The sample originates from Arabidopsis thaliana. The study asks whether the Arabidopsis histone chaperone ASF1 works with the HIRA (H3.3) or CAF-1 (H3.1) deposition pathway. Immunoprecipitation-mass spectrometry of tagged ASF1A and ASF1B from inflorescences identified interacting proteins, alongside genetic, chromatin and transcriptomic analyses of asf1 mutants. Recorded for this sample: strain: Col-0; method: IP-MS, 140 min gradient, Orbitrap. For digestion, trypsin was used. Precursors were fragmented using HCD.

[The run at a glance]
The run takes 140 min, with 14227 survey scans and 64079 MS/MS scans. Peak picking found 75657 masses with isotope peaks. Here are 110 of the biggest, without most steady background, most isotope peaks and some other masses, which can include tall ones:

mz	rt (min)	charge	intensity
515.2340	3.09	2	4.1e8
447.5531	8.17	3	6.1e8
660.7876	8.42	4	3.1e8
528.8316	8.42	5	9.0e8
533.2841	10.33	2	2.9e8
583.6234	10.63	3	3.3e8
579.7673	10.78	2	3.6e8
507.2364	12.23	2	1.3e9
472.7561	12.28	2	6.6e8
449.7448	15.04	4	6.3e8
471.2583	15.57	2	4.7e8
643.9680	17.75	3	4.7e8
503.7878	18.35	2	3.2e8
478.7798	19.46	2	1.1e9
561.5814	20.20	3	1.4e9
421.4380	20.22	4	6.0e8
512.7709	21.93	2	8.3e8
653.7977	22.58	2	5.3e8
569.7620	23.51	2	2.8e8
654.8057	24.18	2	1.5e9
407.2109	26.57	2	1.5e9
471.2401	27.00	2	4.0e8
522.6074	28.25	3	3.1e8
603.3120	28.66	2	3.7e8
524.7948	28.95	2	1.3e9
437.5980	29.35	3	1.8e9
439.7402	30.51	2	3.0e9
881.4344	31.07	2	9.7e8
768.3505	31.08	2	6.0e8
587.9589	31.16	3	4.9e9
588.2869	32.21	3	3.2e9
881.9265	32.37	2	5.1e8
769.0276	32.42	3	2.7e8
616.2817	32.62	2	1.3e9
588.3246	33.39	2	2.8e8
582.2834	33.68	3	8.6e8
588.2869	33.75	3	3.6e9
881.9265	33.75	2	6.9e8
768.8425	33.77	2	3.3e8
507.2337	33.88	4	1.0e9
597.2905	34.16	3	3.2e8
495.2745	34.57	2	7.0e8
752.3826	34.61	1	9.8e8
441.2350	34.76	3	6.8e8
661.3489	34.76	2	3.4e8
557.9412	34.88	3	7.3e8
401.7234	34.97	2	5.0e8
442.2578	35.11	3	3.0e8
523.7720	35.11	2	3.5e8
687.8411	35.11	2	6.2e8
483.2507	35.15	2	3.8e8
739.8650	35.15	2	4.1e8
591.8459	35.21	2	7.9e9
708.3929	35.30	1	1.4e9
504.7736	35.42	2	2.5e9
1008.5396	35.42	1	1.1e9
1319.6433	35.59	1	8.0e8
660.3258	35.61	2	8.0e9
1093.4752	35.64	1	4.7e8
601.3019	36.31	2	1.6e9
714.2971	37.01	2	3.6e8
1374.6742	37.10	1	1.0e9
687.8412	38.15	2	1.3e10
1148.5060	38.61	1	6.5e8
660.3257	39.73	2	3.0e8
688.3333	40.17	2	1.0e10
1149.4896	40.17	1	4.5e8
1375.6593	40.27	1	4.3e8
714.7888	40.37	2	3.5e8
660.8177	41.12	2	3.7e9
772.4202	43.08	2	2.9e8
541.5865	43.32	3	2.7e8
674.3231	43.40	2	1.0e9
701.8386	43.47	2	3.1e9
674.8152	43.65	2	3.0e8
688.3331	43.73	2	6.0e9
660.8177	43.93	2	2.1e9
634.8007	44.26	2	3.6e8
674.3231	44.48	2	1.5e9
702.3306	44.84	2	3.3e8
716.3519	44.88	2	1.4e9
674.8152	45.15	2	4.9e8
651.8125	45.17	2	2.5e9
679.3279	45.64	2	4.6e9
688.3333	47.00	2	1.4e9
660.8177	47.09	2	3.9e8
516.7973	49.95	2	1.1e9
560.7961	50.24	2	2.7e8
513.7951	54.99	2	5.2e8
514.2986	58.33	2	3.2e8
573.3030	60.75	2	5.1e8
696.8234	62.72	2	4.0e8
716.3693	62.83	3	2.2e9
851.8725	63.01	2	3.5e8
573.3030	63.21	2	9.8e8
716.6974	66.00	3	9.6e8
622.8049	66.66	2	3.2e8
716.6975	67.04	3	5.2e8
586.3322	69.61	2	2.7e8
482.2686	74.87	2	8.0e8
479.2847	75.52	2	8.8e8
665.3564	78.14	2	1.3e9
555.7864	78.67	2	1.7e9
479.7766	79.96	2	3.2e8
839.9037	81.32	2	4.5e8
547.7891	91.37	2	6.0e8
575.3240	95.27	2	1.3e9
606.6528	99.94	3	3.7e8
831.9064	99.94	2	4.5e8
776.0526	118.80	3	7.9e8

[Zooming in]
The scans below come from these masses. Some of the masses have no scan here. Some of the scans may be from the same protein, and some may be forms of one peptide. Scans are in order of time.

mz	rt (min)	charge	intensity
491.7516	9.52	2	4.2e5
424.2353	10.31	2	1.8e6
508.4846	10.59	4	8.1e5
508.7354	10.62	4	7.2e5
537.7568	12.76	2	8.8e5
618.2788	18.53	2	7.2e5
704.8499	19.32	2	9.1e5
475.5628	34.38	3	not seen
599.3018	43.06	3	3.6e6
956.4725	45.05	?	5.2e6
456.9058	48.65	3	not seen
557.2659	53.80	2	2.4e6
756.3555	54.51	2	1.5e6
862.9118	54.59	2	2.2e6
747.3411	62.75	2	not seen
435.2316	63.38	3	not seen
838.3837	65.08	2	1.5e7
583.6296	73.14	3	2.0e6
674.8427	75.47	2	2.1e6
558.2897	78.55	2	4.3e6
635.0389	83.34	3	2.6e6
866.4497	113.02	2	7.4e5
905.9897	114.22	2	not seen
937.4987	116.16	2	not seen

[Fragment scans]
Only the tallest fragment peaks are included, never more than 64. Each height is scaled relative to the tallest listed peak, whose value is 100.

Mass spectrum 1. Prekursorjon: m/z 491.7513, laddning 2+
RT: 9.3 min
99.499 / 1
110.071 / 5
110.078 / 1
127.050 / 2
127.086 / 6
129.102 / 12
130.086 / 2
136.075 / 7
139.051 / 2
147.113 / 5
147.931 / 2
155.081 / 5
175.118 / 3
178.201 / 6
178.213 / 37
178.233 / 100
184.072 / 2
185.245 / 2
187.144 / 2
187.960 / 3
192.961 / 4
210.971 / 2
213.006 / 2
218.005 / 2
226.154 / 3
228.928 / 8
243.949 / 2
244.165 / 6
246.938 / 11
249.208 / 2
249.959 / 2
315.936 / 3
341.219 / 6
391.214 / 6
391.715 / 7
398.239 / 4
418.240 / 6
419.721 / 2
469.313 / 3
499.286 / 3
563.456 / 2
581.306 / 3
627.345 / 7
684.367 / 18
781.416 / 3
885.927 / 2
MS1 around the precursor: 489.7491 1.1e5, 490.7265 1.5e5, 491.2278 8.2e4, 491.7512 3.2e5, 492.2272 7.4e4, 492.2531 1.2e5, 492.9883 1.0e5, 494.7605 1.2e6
Matched peaks: 147.11 is y1, 244.17 is y2, 341.22 is y3, 398.24 is y4, 499.29 is y5, 627.35 is y7, 684.37 is y8, 781.42 is y9, 391.21 is y9^2, 419.72 is y10^2, 129.10 is y1-H2O, 130.09 is y1-NH3, 226.15 is y2-H2O, 127.05 is b2-H2O, 184.07 is b3-H2O
Suggested sequence: GSGPGGATGPPK
Reliability: very strong
Competing matches: none

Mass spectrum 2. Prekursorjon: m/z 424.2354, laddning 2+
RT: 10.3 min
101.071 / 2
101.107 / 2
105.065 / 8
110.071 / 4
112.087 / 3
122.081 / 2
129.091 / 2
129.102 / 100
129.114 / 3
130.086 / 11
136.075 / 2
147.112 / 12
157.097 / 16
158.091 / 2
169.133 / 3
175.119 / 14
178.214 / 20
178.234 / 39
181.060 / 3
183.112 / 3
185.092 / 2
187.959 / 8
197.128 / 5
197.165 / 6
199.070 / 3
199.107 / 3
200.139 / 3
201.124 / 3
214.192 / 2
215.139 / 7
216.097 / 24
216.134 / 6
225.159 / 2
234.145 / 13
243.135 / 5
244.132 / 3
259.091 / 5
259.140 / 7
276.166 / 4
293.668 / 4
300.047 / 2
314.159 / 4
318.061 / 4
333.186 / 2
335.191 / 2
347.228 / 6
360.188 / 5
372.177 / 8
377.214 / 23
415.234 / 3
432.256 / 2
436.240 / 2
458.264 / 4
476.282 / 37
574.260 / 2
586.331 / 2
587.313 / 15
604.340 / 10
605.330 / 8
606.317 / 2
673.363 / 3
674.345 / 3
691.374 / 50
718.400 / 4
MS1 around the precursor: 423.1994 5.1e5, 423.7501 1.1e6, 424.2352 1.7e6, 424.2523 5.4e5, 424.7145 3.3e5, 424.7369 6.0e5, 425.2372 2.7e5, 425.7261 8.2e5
Matched peaks: 175.12 is y1, 276.17 is y2, 377.21 is y3, 476.28 is y4, 604.34 is y5, 691.37 is y6, 157.10 is b2, 244.13 is b3, 158.09 is y1-NH3, 259.14 is y2-NH3, 360.19 is y3-NH3, 586.33 is y5-H2O, 587.31 is y5-NH3, 293.67 is y5-H2O^2, 674.35 is y6-NH3, 129.10 is a2, 216.13 is a3, 415.23 is prec-H2O^2, 183.11 is int(VT-H2O), 201.12 is int(VT), 216.10 is int(SQ), 101.07 is imm. Q, 112.09 is imm. R-NH3, 129.11 is imm. R
Suggested sequence: GVSQVTTR
Reliability: very strong
Competing matches: none

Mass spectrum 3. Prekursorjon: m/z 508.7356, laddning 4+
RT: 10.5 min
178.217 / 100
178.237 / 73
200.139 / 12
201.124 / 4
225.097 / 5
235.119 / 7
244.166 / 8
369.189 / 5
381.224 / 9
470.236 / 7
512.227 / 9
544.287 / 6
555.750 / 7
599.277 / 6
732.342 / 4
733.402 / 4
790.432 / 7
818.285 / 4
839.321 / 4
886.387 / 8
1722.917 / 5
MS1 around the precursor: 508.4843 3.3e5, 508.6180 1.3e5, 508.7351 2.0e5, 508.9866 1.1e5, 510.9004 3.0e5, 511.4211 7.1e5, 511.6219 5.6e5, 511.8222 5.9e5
Matched peaks: 381.22 is y3, 369.19 is b3, 470.24 is b4, 599.28 is b5, 886.39 is b8, 512.23 is b9^2, 555.75 is b10^2
Suggested sequence: RPDTESAEHSPAQDEPHK selected as M+1
Reliability: strong
Competing matches: none

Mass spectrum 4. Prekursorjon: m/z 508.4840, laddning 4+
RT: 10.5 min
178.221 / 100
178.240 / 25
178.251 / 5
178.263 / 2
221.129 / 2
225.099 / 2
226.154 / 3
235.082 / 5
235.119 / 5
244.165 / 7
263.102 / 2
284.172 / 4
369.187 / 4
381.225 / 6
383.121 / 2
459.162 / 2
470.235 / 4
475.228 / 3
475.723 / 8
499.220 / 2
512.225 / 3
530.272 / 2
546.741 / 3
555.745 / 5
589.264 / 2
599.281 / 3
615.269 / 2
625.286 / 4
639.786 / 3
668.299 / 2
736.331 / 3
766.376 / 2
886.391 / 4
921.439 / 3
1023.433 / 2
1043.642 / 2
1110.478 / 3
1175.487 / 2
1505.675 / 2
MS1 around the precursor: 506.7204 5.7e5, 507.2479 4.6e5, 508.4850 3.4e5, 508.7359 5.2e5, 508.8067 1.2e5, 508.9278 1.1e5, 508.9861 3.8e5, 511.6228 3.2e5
Matched peaks: 284.17 is y2, 381.23 is y3, 625.29 is y5, 921.44 is y8, 369.19 is b3, 470.24 is b4, 599.28 is b5, 886.39 is b8, 1023.43 is b9, 512.23 is b9^2, 1110.48 is b10, 555.75 is b10^2, 639.79 is b12^2, 736.33 is y6-NH3, 668.30 is b6-H2O, 546.74 is b10-H2O^2
Suggested sequence: RPDTESAEHSPAQDEPHK
Reliability: very strong
Competing matches: none

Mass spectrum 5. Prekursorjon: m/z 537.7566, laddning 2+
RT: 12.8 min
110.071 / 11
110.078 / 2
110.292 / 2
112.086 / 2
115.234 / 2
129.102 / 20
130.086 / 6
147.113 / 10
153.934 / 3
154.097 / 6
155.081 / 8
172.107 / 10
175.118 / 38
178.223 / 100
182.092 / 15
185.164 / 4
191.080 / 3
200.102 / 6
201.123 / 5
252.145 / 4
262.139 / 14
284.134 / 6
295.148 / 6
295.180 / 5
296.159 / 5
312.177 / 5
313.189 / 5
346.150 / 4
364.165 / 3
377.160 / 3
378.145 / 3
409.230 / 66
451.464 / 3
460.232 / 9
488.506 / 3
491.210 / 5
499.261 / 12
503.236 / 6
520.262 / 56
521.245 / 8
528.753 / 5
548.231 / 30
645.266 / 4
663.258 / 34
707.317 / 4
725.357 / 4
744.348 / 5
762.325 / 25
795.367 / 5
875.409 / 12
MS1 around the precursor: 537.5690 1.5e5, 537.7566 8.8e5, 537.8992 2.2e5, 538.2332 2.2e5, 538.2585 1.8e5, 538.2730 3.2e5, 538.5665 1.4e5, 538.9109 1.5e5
Matched peaks: 147.11 is y1, 262.14 is y2, 491.21 is y5, 548.23 is y6, 663.26 is y7, 762.33 is y8, 875.41 is y9, 200.10 is b2, 313.19 is b3, 129.10 is y1-H2O, 130.09 is y1-NH3, 182.09 is b2-H2O, 295.18 is b3-H2O, 296.16 is b3-NH3, 795.37 is b9-H2O, 172.11 is a2, 528.75 is prec-H2O^2
Suggested sequence: QAIVDGGGDDK
Reliability: very strong
Competing matches: none

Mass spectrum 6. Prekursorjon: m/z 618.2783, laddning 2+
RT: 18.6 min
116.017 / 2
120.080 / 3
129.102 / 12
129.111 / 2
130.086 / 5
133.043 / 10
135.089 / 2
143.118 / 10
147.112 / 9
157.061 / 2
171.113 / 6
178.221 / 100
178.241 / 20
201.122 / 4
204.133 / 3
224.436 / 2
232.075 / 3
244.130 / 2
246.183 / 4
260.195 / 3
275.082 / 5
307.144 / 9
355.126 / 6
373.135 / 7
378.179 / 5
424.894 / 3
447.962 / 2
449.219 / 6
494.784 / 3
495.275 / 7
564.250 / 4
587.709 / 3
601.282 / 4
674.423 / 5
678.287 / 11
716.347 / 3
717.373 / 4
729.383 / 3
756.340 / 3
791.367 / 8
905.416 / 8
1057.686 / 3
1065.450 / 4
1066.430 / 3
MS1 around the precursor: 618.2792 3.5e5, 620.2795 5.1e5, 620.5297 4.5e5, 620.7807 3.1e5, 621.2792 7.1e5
Matched peaks: 147.11 is y1, 307.14 is y2, 378.18 is y3, 449.22 is y4, 564.25 is y5, 678.29 is y6, 791.37 is y7, 905.42 is y8, 1065.45 is y9, 171.11 is b2, 129.10 is y1-H2O, 130.09 is y1-NH3, 143.12 is a2, 133.04 is imm. C(cam)
Suggested sequence: VAC[+57.0215]NLNDAAC[+57.0215]K
Reliability: very strong
Competing matches: none

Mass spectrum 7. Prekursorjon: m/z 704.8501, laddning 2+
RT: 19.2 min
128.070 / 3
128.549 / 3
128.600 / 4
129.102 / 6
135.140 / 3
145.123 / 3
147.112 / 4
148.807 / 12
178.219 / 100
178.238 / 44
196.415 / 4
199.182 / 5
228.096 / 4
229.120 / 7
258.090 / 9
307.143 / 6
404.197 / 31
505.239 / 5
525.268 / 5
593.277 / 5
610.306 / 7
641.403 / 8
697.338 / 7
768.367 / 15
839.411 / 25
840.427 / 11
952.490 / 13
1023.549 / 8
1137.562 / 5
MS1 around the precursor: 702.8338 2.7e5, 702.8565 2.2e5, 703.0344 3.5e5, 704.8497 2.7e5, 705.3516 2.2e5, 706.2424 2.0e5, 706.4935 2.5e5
Matched peaks: 610.31 is y5, 697.34 is y6, 768.37 is y7, 839.41 is y8, 952.49 is y9, 1023.55 is y10, 1137.56 is y11, 593.28 is y5-NH3
Suggested sequence: GDVNALAASPSHNR
Reliability: very strong
Competing matches: none

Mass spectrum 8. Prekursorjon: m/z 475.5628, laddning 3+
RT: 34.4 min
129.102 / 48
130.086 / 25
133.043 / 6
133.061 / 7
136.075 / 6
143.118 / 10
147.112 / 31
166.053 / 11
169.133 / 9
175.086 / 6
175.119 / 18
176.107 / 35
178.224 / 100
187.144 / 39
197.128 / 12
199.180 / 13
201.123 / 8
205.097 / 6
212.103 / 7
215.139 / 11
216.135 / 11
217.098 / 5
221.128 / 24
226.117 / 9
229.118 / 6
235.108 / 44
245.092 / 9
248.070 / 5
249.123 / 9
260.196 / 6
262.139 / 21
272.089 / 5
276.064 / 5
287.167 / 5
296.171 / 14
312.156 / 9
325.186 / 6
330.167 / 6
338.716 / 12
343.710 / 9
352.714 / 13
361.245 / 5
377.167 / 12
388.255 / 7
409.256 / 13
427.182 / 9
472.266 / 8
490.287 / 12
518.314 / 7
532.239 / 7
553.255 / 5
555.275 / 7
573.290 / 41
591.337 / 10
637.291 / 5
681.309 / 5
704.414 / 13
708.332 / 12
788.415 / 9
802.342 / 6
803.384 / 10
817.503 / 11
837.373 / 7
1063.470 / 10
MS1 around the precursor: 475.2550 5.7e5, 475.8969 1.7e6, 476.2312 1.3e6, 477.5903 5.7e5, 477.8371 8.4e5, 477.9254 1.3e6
Matched peaks: 147.11 is y1, 262.14 is y2, 377.17 is y3, 573.29 is y5, 788.42 is y7, 1063.47 is y9, 532.24 is y9^2, 249.12 is b2, 129.10 is y1-H2O, 130.09 is y1-NH3, 555.28 is y5-H2O, 221.13 is a2, 312.16 is int(PVD), 330.17 is int(TID), 427.18 is int(PVDD), 133.04 is imm. C(cam)
Suggested sequence: FTIDC[+57.0215]SKPVDDK
Reliability: very strong
Competing matches: none

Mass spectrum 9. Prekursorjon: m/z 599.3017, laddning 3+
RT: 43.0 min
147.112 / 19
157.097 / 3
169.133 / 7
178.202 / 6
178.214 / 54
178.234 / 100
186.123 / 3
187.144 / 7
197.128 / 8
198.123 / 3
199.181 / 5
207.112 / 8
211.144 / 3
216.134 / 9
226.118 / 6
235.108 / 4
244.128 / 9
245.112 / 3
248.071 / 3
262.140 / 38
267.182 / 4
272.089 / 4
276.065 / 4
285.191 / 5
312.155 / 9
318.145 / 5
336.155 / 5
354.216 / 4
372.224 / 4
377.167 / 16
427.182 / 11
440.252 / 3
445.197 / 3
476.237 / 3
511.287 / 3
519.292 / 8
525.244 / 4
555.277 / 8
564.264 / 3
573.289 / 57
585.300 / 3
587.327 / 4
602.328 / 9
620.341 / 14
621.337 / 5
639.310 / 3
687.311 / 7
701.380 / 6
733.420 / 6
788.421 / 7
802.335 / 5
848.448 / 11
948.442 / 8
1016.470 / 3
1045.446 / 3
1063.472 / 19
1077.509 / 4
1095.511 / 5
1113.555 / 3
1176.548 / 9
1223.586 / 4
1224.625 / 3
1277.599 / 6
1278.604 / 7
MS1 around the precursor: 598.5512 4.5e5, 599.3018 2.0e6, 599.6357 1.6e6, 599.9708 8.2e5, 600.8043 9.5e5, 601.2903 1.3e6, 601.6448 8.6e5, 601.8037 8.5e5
Relative to scan 8, this peptide measures about 371.22 Da heavier. The peaks in common include that scan's y1, y2, y3, y5, y7 and y9. Shifted by that mass: that scan's b2 to 620.34 (b6 here).
Matched peaks: 147.11 is y1, 262.14 is y2, 377.17 is y3, 476.24 is y4, 573.29 is y5, 701.38 is y6, 788.42 is y7, 948.44 is y8, 1063.47 is y9, 1176.55 is y10, 1277.60 is y11, 639.31 is y11^2, 186.12 is b2, 285.19 is b3, 372.22 is b4, 519.29 is b5, 620.34 is b6, 733.42 is b7, 848.45 is b8, 1095.51 is b10, 244.13 is y2-H2O, 245.11 is y2-NH3, 555.28 is y5-H2O, 1045.45 is y9-H2O, 267.18 is b3-H2O, 354.22 is b4-H2O, 602.33 is b6-H2O, 1077.51 is b10-H2O, 157.10 is int(GV), 169.13 is int(PV-CO), 197.13 is int(PV), 198.12 is int(SK-H2O), 207.11 is int(SF-CO), 216.13 is int(SK), 235.11 is int(SF), 248.07 is int(C[+57.0215]S), 276.07 is int(DC[+57.0215]), 312.16 is int(PVD), 318.15 is int(SFT-H2O), 336.16 is int(SFT), 427.18 is int(PVDD), 440.25 is int(KPVD), 1278.60 is y11 M+1
Suggested sequence: KGVSFTIDC[+57.0215]SKPVDDK
Reliability: very strong
Competing matches: none

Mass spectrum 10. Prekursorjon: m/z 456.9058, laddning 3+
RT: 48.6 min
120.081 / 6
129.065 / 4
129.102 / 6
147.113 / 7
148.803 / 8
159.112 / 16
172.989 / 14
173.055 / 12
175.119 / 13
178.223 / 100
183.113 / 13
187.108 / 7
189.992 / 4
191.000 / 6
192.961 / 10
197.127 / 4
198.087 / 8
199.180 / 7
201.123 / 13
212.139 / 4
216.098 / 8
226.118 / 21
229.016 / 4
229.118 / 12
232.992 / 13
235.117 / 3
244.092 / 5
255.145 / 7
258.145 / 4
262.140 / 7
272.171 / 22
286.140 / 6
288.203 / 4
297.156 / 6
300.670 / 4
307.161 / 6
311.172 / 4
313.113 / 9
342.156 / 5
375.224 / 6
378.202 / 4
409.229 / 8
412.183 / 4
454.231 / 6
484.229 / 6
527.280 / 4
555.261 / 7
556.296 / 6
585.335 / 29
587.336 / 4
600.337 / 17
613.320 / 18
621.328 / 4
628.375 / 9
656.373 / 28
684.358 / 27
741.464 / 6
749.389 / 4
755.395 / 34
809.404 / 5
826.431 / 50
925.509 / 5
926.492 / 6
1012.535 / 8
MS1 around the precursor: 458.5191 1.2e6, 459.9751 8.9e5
Matched peaks: 175.12 is y1, 272.17 is y2, 409.23 is y3, 556.30 is y4, 613.32 is y5, 307.16 is y5^2, 684.36 is y6, 755.40 is y7, 378.20 is y7^2, 826.43 is y8, 925.51 is y9, 1012.54 is y10, 229.12 is b2, 286.14 is b3, 255.15 is y2-NH3, 809.40 is y8-NH3, 201.12 is a2, 258.15 is a3, 198.09 is int(GAS-H2O), 216.10 is int(GAS), 244.09 is int(DGA), 342.16 is int(GFH), 120.08 is imm. F
Suggested sequence: LDGASVAAAGFHPR
Reliability: very strong
Competing matches: none

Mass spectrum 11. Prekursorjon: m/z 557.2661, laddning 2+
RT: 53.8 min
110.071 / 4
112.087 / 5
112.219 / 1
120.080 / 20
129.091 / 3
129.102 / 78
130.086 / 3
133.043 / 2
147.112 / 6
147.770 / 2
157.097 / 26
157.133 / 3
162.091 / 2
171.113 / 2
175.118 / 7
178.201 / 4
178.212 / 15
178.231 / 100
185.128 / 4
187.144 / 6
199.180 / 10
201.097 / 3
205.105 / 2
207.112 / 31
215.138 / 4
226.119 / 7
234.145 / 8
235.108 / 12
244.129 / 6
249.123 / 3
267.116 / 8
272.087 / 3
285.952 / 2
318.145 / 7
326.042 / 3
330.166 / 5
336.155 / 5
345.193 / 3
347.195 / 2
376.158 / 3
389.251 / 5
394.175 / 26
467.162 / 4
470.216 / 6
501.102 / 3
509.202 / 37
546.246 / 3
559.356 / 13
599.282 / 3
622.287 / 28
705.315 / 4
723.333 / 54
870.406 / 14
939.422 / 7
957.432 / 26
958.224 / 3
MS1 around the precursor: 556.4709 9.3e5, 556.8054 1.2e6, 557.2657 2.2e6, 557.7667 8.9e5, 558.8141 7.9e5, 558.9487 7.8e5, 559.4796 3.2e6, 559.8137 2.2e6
Matched peaks: 147.11 is y1, 234.15 is y2, 394.18 is y3, 509.20 is y4, 622.29 is y5, 723.33 is y6, 870.41 is y7, 957.43 is y8, 157.10 is b2, 244.13 is b3, 130.09 is y1-NH3, 939.42 is y8-H2O, 470.22 is y8-H2O^2, 226.12 is b3-H2O, 129.10 is a2, 187.14 is int(TI-CO), 207.11 is int(SF-CO), 215.14 is int(TI), 235.11 is int(SF), 249.12 is int(FT), 318.15 is int(SFT-H2O), 330.17 is int(TID), 336.16 is int(SFT), 120.08 is imm. F, 133.04 is imm. C(cam)
Suggested sequence: GVSFTIDC[+57.0215]SK
Reliability: very strong
Competing matches: none

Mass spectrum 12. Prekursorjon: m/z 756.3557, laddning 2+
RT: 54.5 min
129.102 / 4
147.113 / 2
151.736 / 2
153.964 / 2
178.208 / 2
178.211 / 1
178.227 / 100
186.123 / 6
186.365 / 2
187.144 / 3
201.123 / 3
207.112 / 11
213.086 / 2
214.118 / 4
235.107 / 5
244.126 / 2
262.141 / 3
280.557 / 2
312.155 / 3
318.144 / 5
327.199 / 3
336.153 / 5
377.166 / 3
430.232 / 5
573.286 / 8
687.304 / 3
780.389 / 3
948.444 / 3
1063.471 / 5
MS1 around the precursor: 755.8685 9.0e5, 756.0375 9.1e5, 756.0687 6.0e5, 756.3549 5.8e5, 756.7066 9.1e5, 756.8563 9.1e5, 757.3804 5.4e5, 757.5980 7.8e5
Compared with scan 8, the neutral mass is about 87.03 Da heavier. Recurring here: that scan's y1, y2, y3, y5 and y9. Moved by the same mass: scan 8's b2 to 336.15 (b3 here).
Matched peaks: 147.11 is y1, 262.14 is y2, 377.17 is y3, 573.29 is y5, 948.44 is y8, 1063.47 is y9, 235.11 is b2, 336.15 is b3, 129.10 is y1-H2O, 244.13 is y2-H2O, 318.14 is b3-H2O, 207.11 is a2, 312.16 is int(PVD)
Suggested sequence: SFTIDC[+57.0215]SKPVDDK
Reliability: very strong
Competing matches: none

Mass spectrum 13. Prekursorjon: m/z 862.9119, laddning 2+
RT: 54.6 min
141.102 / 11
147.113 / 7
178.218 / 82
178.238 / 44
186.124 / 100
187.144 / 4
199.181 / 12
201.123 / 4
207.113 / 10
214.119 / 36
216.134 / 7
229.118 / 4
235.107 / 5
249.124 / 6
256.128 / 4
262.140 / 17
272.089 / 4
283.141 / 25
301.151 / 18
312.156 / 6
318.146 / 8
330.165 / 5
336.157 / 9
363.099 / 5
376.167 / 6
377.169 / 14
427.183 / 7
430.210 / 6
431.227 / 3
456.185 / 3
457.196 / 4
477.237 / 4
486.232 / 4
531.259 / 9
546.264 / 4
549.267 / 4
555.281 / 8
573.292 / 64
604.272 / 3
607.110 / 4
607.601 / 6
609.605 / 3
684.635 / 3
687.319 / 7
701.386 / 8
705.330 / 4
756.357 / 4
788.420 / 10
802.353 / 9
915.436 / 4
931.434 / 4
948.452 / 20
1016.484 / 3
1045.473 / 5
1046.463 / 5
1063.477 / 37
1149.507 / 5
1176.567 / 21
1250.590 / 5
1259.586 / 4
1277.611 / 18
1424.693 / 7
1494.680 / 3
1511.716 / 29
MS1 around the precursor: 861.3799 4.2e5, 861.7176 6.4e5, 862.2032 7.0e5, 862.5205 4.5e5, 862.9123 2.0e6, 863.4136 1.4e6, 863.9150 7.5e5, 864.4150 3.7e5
Relative to scan 9, this peptide measures about 71.07 Da lighter. The peaks in common include that scan's y3, y5, y6, y7, y8, y9, y10 and y11. Shifted by that mass: scan 9's b3 to 214.12 (b2 here), b4 to 301.15 (b3 here), b6 to 549.27 (b5 here).
Matched peaks: 147.11 is y1, 262.14 is y2, 377.17 is y3, 573.29 is y5, 701.39 is y6, 788.42 is y7, 948.45 is y8, 1063.48 is y9, 1176.57 is y10, 1277.61 is y11, 1424.69 is y12, 1511.72 is y13, 756.36 is y13^2, 214.12 is b2, 301.15 is b3, 549.27 is b5, 555.28 is y5-H2O, 931.43 is y8-NH3, 1045.47 is y9-H2O, 1046.46 is y9-NH3, 1259.59 is y11-H2O, 1494.68 is y13-NH3, 283.14 is b3-H2O, 430.21 is b4-H2O, 531.26 is b5-H2O, 186.12 is a2, 201.12 is int(ID-CO), 207.11 is int(SF-CO), 216.13 is int(SK), 229.12 is int(ID), 235.11 is int(SF), 249.12 is int(FT), 312.16 is int(PVD), 318.15 is int(SFT-H2O), 330.17 is int(TID), 336.16 is int(SFT), 363.10 is int(DC[+57.0215]S), 376.17 is int(C[+57.0215]SK), 427.18 is int(PVDD), 477.24 is int(FTID)
Suggested sequence: [+57.0215]-GVSFTIDC[+57.0215]SKPVDDK
Reliability: moderate
Competing matches: none

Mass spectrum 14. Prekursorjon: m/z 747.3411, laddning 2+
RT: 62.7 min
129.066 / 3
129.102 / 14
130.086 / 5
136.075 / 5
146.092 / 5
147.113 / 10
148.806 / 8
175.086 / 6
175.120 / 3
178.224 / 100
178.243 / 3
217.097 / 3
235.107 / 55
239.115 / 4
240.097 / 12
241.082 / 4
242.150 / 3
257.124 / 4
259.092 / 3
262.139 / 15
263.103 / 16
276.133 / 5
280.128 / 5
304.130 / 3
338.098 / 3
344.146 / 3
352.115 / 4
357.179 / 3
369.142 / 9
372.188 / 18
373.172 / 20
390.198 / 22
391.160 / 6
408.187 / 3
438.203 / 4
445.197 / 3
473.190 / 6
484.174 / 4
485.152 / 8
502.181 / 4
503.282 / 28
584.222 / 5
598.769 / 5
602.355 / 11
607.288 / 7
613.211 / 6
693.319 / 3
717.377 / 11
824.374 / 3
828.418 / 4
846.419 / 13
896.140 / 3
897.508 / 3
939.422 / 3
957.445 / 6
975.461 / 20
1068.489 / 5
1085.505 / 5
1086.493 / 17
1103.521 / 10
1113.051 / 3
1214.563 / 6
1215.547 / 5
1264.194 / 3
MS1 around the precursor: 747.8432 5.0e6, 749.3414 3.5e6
Matched peaks: 147.11 is y1, 262.14 is y2, 390.20 is y3, 503.28 is y4, 602.36 is y5, 717.38 is y6, 846.42 is y7, 975.46 is y8, 1103.52 is y9, 263.10 is b2, 391.16 is b3, 129.10 is y1-H2O, 130.09 is y1-NH3, 372.19 is y3-H2O, 373.17 is y3-NH3, 957.45 is y8-H2O, 1085.51 is y9-H2O, 1214.56 is y10-NH3, 607.29 is y10-H2O^2, 235.11 is a2, 241.08 is int(EE-H2O), 242.15 is int(IQ), 257.12 is int(QQ), 259.09 is int(EE), 276.13 is int(FQ), 344.15 is int(EDV), 357.18 is int(IQD), 473.19 is int(EEDV), 502.18 is int(QEED)
Suggested sequence: DFQQEEDVIQDK
Reliability: very strong
Competing matches: none

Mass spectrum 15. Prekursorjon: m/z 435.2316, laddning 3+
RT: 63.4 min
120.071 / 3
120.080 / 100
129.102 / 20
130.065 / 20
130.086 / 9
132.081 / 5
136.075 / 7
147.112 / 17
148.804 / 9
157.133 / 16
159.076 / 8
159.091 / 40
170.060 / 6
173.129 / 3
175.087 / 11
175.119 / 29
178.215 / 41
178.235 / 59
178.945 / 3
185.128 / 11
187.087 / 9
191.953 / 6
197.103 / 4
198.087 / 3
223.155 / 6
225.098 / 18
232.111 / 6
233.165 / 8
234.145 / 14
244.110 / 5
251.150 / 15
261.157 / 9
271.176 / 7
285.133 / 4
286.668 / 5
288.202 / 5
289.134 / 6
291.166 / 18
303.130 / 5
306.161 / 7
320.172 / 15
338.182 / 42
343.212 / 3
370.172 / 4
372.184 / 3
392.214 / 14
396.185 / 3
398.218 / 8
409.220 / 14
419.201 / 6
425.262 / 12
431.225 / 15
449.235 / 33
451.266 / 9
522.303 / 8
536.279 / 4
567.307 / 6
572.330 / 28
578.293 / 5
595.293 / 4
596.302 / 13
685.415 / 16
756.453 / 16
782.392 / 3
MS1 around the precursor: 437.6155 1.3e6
Matched peaks: 147.11 is y1, 234.15 is y2, 291.17 is y3, 392.21 is y4, 449.24 is y5, 596.30 is y6, 338.18 is b3, 451.27 is b4, 522.30 is b5, 129.10 is y1-H2O, 130.09 is y1-NH3, 431.23 is y5-H2O, 578.29 is y6-H2O, 320.17 is b3-H2O, 173.13 is a2, 157.13 is int(LA-CO), 159.08 is int(GT), 185.13 is int(LA), 197.10 is int(SH-CO), 223.16 is int(HL-CO), 225.10 is int(SH), 251.15 is int(HL), 303.13 is int(GTGS), 409.22 is int(SHLA), 120.08 is imm. F, 159.09 is imm. W
Suggested sequence: ISHLAWFGTGSK
Reliability: very strong
Competing matches: none

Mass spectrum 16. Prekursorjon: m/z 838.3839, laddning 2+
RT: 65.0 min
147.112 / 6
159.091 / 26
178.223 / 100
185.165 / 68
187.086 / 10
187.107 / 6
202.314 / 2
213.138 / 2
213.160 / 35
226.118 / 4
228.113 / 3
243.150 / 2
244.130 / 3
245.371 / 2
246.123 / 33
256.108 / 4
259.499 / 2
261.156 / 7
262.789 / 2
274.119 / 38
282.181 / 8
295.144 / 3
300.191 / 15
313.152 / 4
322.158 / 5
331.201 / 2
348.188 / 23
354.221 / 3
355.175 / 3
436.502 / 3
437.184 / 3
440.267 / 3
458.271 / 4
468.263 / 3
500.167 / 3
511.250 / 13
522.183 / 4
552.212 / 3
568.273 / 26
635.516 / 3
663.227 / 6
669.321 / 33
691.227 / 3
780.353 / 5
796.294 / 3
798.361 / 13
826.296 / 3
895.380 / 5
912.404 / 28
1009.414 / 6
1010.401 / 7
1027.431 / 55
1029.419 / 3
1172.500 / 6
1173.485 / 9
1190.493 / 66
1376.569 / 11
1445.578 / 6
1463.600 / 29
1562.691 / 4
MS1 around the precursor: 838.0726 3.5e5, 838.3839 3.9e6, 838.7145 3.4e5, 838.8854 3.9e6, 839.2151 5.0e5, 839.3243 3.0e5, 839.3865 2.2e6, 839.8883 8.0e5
Matched peaks: 147.11 is y1, 348.19 is y4, 511.25 is b4, 187.11 is y2-NH3
Suggested sequence: C[+57.0215]PRPMC[+57.0215]YKAYGSGK selected as M+1
Reliability: weak
Competing matches: none

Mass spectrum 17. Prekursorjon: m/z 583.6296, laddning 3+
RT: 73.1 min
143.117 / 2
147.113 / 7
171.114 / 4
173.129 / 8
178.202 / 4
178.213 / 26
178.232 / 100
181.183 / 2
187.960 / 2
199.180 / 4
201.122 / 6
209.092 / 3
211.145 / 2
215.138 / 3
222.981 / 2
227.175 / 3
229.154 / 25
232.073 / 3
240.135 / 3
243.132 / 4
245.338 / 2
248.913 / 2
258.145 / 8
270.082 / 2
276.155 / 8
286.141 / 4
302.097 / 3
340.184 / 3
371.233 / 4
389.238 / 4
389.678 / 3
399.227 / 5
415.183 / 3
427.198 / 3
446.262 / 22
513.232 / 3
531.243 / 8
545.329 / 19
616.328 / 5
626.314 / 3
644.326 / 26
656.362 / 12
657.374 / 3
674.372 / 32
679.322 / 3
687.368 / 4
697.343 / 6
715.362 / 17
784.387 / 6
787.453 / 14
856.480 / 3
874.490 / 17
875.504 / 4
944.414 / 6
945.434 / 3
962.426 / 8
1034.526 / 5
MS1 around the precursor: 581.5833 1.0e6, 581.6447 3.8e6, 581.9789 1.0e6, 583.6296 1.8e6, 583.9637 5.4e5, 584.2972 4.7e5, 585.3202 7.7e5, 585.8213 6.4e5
Matched peaks: 147.11 is y1, 276.16 is y2, 389.24 is y3, 446.26 is y4, 545.33 is y5, 674.37 is y6, 787.45 is y7, 874.49 is y8, 1034.53 is y9, 531.24 is b5, 644.33 is b6, 715.36 is b7, 962.43 is b9, 258.15 is y2-H2O, 371.23 is y3-H2O, 656.36 is y6-H2O, 856.48 is y8-H2O, 513.23 is b5-H2O, 626.31 is b6-H2O, 944.41 is b9-H2O, 616.33 is a6, 687.37 is a7, 143.12 is int(GL-CO), 171.11 is int(GL), 173.13 is int(SI-CO), 201.12 is int(SI), 215.14 is int(IE-CO), 232.07 is int(AC[+57.0215]), 243.13 is int(IE), 286.14 is int(EVG), 302.10 is int(DEG), 399.23 is int(IEVG), 415.18 is int(DEGL)
Suggested sequence: KTDEGLAC[+57.0215]SIEVGLEK
Reliability: very strong
Competing matches: none

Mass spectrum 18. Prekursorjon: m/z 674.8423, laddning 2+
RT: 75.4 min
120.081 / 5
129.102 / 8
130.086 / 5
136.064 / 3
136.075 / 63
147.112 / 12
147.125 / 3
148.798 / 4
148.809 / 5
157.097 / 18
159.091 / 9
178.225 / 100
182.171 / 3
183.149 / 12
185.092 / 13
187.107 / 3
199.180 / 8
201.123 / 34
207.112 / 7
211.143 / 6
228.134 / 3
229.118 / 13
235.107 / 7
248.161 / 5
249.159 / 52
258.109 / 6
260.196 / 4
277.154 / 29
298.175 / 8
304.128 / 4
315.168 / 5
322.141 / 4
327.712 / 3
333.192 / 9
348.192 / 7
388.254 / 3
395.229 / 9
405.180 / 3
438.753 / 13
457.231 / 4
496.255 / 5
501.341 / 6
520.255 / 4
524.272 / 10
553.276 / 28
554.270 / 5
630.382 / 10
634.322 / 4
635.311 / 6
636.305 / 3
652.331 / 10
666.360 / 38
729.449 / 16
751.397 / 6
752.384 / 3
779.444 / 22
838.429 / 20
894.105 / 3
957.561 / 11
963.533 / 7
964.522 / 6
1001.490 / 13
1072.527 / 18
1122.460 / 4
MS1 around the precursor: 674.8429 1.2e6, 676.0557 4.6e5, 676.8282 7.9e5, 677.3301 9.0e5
Matched peaks: 147.11 is y1, 248.16 is y2, 395.23 is y3, 524.27 is y4, 652.33 is y5, 751.40 is y6, 838.43 is y7, 1001.49 is y8, 1072.53 is y9, 277.15 is b2, 348.19 is b3, 129.10 is y1-H2O, 130.09 is y1-NH3, 634.32 is y5-H2O, 249.16 is a2, 304.13 is int(AYS-H2O), 315.17 is int(SVQ), 322.14 is int(AYS), 120.08 is imm. F, 136.08 is imm. Y
Suggested sequence: LYAYSVQEFTK
Reliability: very strong
Competing matches: none

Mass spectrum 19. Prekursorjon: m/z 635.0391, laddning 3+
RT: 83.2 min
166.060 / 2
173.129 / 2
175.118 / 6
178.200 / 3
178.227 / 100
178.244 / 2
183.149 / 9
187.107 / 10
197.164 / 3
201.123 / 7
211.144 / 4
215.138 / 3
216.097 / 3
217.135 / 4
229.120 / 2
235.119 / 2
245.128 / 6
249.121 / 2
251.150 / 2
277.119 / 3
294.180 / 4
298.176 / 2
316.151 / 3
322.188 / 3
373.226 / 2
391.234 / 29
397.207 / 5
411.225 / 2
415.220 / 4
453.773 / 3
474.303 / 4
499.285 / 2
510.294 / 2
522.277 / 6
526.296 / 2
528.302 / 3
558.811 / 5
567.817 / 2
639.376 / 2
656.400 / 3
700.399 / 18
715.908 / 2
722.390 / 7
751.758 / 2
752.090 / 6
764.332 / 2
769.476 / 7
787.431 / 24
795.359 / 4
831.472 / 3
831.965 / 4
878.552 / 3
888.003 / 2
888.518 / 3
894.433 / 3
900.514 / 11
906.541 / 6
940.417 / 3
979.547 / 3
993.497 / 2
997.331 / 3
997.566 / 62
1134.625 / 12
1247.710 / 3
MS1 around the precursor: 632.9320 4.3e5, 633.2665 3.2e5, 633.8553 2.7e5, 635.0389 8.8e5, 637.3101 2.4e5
Matched peaks: 175.12 is y1, 474.30 is y4, 700.40 is y6, 787.43 is y7, 900.51 is y8, 997.57 is y9, 499.29 is y9^2, 1134.63 is y10, 567.82 is y10^2, 1247.71 is y11, 888.00 is y16^2, 656.40 is b6, 769.48 is b7, 906.54 is b8, 453.77 is b8^2, 558.81 is y10-H2O^2, 715.91 is y13-NH3^2, 639.38 is b6-NH3, 173.13 is int(VT-CO), 183.15 is int(PL-CO), 201.12 is int(VT), 211.14 is int(PL), 229.12 is int(LD), 235.12 is int(HP), 251.15 is int(LH), 298.18 is int(PLS), 316.15 is int(DVT), 415.22 is int(DVTV)
Suggested sequence: KLDVTVLHPLSPEVISR
Reliability: very strong
Competing matches: none

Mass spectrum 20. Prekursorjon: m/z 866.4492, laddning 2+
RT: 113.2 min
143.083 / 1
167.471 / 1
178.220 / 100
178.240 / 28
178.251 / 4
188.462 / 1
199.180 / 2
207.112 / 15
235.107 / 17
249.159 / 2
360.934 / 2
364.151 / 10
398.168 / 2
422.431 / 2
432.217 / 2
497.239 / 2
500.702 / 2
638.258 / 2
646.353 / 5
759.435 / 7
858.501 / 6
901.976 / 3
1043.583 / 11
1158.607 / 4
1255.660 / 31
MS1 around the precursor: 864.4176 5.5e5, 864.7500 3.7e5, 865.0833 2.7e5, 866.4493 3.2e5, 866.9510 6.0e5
Matched peaks: 432.22 is y4, 646.35 is y6, 759.44 is y7, 858.50 is y8, 1043.58 is y10, 1158.61 is y11, 1255.66 is y12, 235.11 is b2, 364.15 is b3, 207.11 is a2, 398.17 is int(PDGQ), 497.24 is int(PDGQV)
Suggested sequence: SFELPDGQVITIGAER
Reliability: very strong
Competing matches: none

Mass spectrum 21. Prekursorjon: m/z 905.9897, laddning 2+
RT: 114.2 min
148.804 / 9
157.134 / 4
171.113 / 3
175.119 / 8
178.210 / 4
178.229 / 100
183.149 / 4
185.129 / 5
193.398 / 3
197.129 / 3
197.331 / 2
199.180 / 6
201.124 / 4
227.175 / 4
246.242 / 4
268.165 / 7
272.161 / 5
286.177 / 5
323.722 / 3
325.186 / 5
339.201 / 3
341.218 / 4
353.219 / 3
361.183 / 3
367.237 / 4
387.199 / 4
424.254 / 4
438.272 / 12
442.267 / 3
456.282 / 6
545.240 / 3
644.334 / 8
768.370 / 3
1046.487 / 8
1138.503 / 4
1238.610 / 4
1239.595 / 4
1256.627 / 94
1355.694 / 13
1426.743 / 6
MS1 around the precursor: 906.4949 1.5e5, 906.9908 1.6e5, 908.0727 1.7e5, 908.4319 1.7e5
Matched peaks: 175.12 is y1, 387.20 is y3, 644.33 is y6, 1046.49 is y9, 1256.63 is y11, 1355.69 is y12, 1426.74 is y13, 185.13 is b2, 286.18 is b3, 456.28 is b5, 1238.61 is y11-H2O, 1239.60 is y11-NH3, 268.17 is b3-H2O, 367.24 is b4-H2O, 438.27 is b5-H2O, 157.13 is a2, 171.11 is int(VA), 197.13 is int(VP), 201.12 is int(TV), 272.16 is int(TVA)
Suggested sequence: ALTVAVPISWEGSIPDR
Reliability: very strong
Competing matches: none

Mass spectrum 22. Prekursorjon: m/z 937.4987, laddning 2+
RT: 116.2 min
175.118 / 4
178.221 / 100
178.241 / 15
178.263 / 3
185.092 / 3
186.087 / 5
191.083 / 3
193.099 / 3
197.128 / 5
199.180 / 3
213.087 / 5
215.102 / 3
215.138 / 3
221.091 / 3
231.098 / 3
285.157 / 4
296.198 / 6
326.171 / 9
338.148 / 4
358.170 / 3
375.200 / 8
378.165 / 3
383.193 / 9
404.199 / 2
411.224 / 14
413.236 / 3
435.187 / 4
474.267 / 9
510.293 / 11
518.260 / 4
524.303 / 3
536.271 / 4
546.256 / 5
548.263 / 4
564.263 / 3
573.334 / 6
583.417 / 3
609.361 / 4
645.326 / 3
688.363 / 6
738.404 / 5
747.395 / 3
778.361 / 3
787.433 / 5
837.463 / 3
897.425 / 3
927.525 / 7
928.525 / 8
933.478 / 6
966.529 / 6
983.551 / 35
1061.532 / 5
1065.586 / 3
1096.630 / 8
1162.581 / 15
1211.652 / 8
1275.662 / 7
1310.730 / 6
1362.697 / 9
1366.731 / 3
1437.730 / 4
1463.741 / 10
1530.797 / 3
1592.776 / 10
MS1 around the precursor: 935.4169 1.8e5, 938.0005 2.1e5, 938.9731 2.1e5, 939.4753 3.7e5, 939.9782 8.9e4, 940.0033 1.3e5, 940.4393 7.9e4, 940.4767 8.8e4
Matched peaks: 375.20 is y3, 474.27 is y4, 573.33 is y5, 688.36 is y6, 787.43 is y7, 983.55 is y9, 1096.63 is y10, 1211.65 is y11, 1310.73 is y12, 1530.80 is y14, 231.10 is b2, 564.26 is b5, 778.36 is b7, 358.17 is y3-NH3, 966.53 is y9-NH3, 213.09 is b2-H2O, 326.17 is b3-H2O, 383.19 is b4-H2O, 546.26 is b5-H2O, 645.33 is b6-H2O, 536.27 is a5, 296.20 is int(PVV), 378.17 is int(YVD), 411.22 is int(PVVD), 413.24 is int(VVDV), 435.19 is int(GYVD), 510.29 is int(PVVDV), 609.36 is int(PVVDVV)
Suggested sequence: ETLGYVDIPVVDVVNNK
Reliability: very strong
Competing matches: none

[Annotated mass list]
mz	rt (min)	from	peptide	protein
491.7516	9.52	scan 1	GSGPGGATGPPK	FIPS5
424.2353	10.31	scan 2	GVSQVTTR	FIPS5
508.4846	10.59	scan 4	RPDTESAEHSPAQDEPHK	FIPS5
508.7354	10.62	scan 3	RPDTESAEHSPAQDEPHK selected as M+1	FIPS5
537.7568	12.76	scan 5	QAIVDGGGDDK	FIPS5
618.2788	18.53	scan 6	VAC[+57.0215]NLNDAAC[+57.0215]K	FKBP62
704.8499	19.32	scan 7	GDVNALAASPSHNR	hypothetical protein (A0A7G2DTC8)
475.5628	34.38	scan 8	FTIDC[+57.0215]SKPVDDK	RPL22B (or a close relative)
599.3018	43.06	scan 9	KGVSFTIDC[+57.0215]SKPVDDK	RPL22B (or a close relative)
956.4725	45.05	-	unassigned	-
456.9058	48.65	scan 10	LDGASVAAAGFHPR	hypothetical protein (A0A7G2DTC8)
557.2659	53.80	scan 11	GVSFTIDC[+57.0215]SK	RPL22B (or a close relative)
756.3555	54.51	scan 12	SFTIDC[+57.0215]SKPVDDK	RPL22B (or a close relative)
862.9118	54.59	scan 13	[+57.0215]-GVSFTIDC[+57.0215]SKPVDDK (uncertain)	RPL22B (or a close relative), if the peptide is right
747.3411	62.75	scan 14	DFQQEEDVIQDK	FIPS5
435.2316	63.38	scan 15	ISHLAWFGTGSK	hypothetical protein (A0A7G2DTC8)
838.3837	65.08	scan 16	C[+57.0215]PRPMC[+57.0215]YKAYGSGK selected as M+1 (only a guess)	protein-synthesizing GTPase (A0A384KBB6), if the peptide is right
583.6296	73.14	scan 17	KTDEGLAC[+57.0215]SIEVGLEK	H/ACA ribonucleoprotein complex non-core subunit NAF1 (A0A7G2DTZ7)
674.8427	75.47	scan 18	LYAYSVQEFTK	hypothetical protein (A0A7G2DTC8)
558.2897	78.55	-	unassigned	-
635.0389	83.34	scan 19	KLDVTVLHPLSPEVISR	protein-synthesizing GTPase (A0A384KBB6)
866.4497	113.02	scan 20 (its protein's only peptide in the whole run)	SFELPDGQVITIGAER	ACT12 (or a close relative) (rests on one peptide)
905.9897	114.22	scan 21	ALTVAVPISWEGSIPDR	hypothetical protein (A0A7G2DTC8)
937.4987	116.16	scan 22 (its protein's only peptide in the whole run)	ETLGYVDIPVVDVVNNK	SYT1 (rests on one peptide)

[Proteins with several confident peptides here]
- Scans 1, 2, 3, 4, 5 and 14: 5 peptides of FIP1[V]-like protein (FIPS5, F4KDH9). These scans cover residues 73-83, 117-124, 229-240, 519-536 and 628-639 of its 1196 residues.
- Scans 7, 10, 15, 18 and 21: 5 peptides of hypothetical protein (AT9943_LOCUS2311, A0A7G2DTC8). These scans cover residues 63-74, 290-303, 351-367, 406-416 and 623-636 of its 810 residues.
- Scans 8, 9, 11 and 12: 4 peptides of Large ribosomal subunit protein eL22z (RPL22B, Q9M9W1). These scans cover residues 14-29 of its 124 residues. Each could also come from a close relative. Scan 13 may belong here too.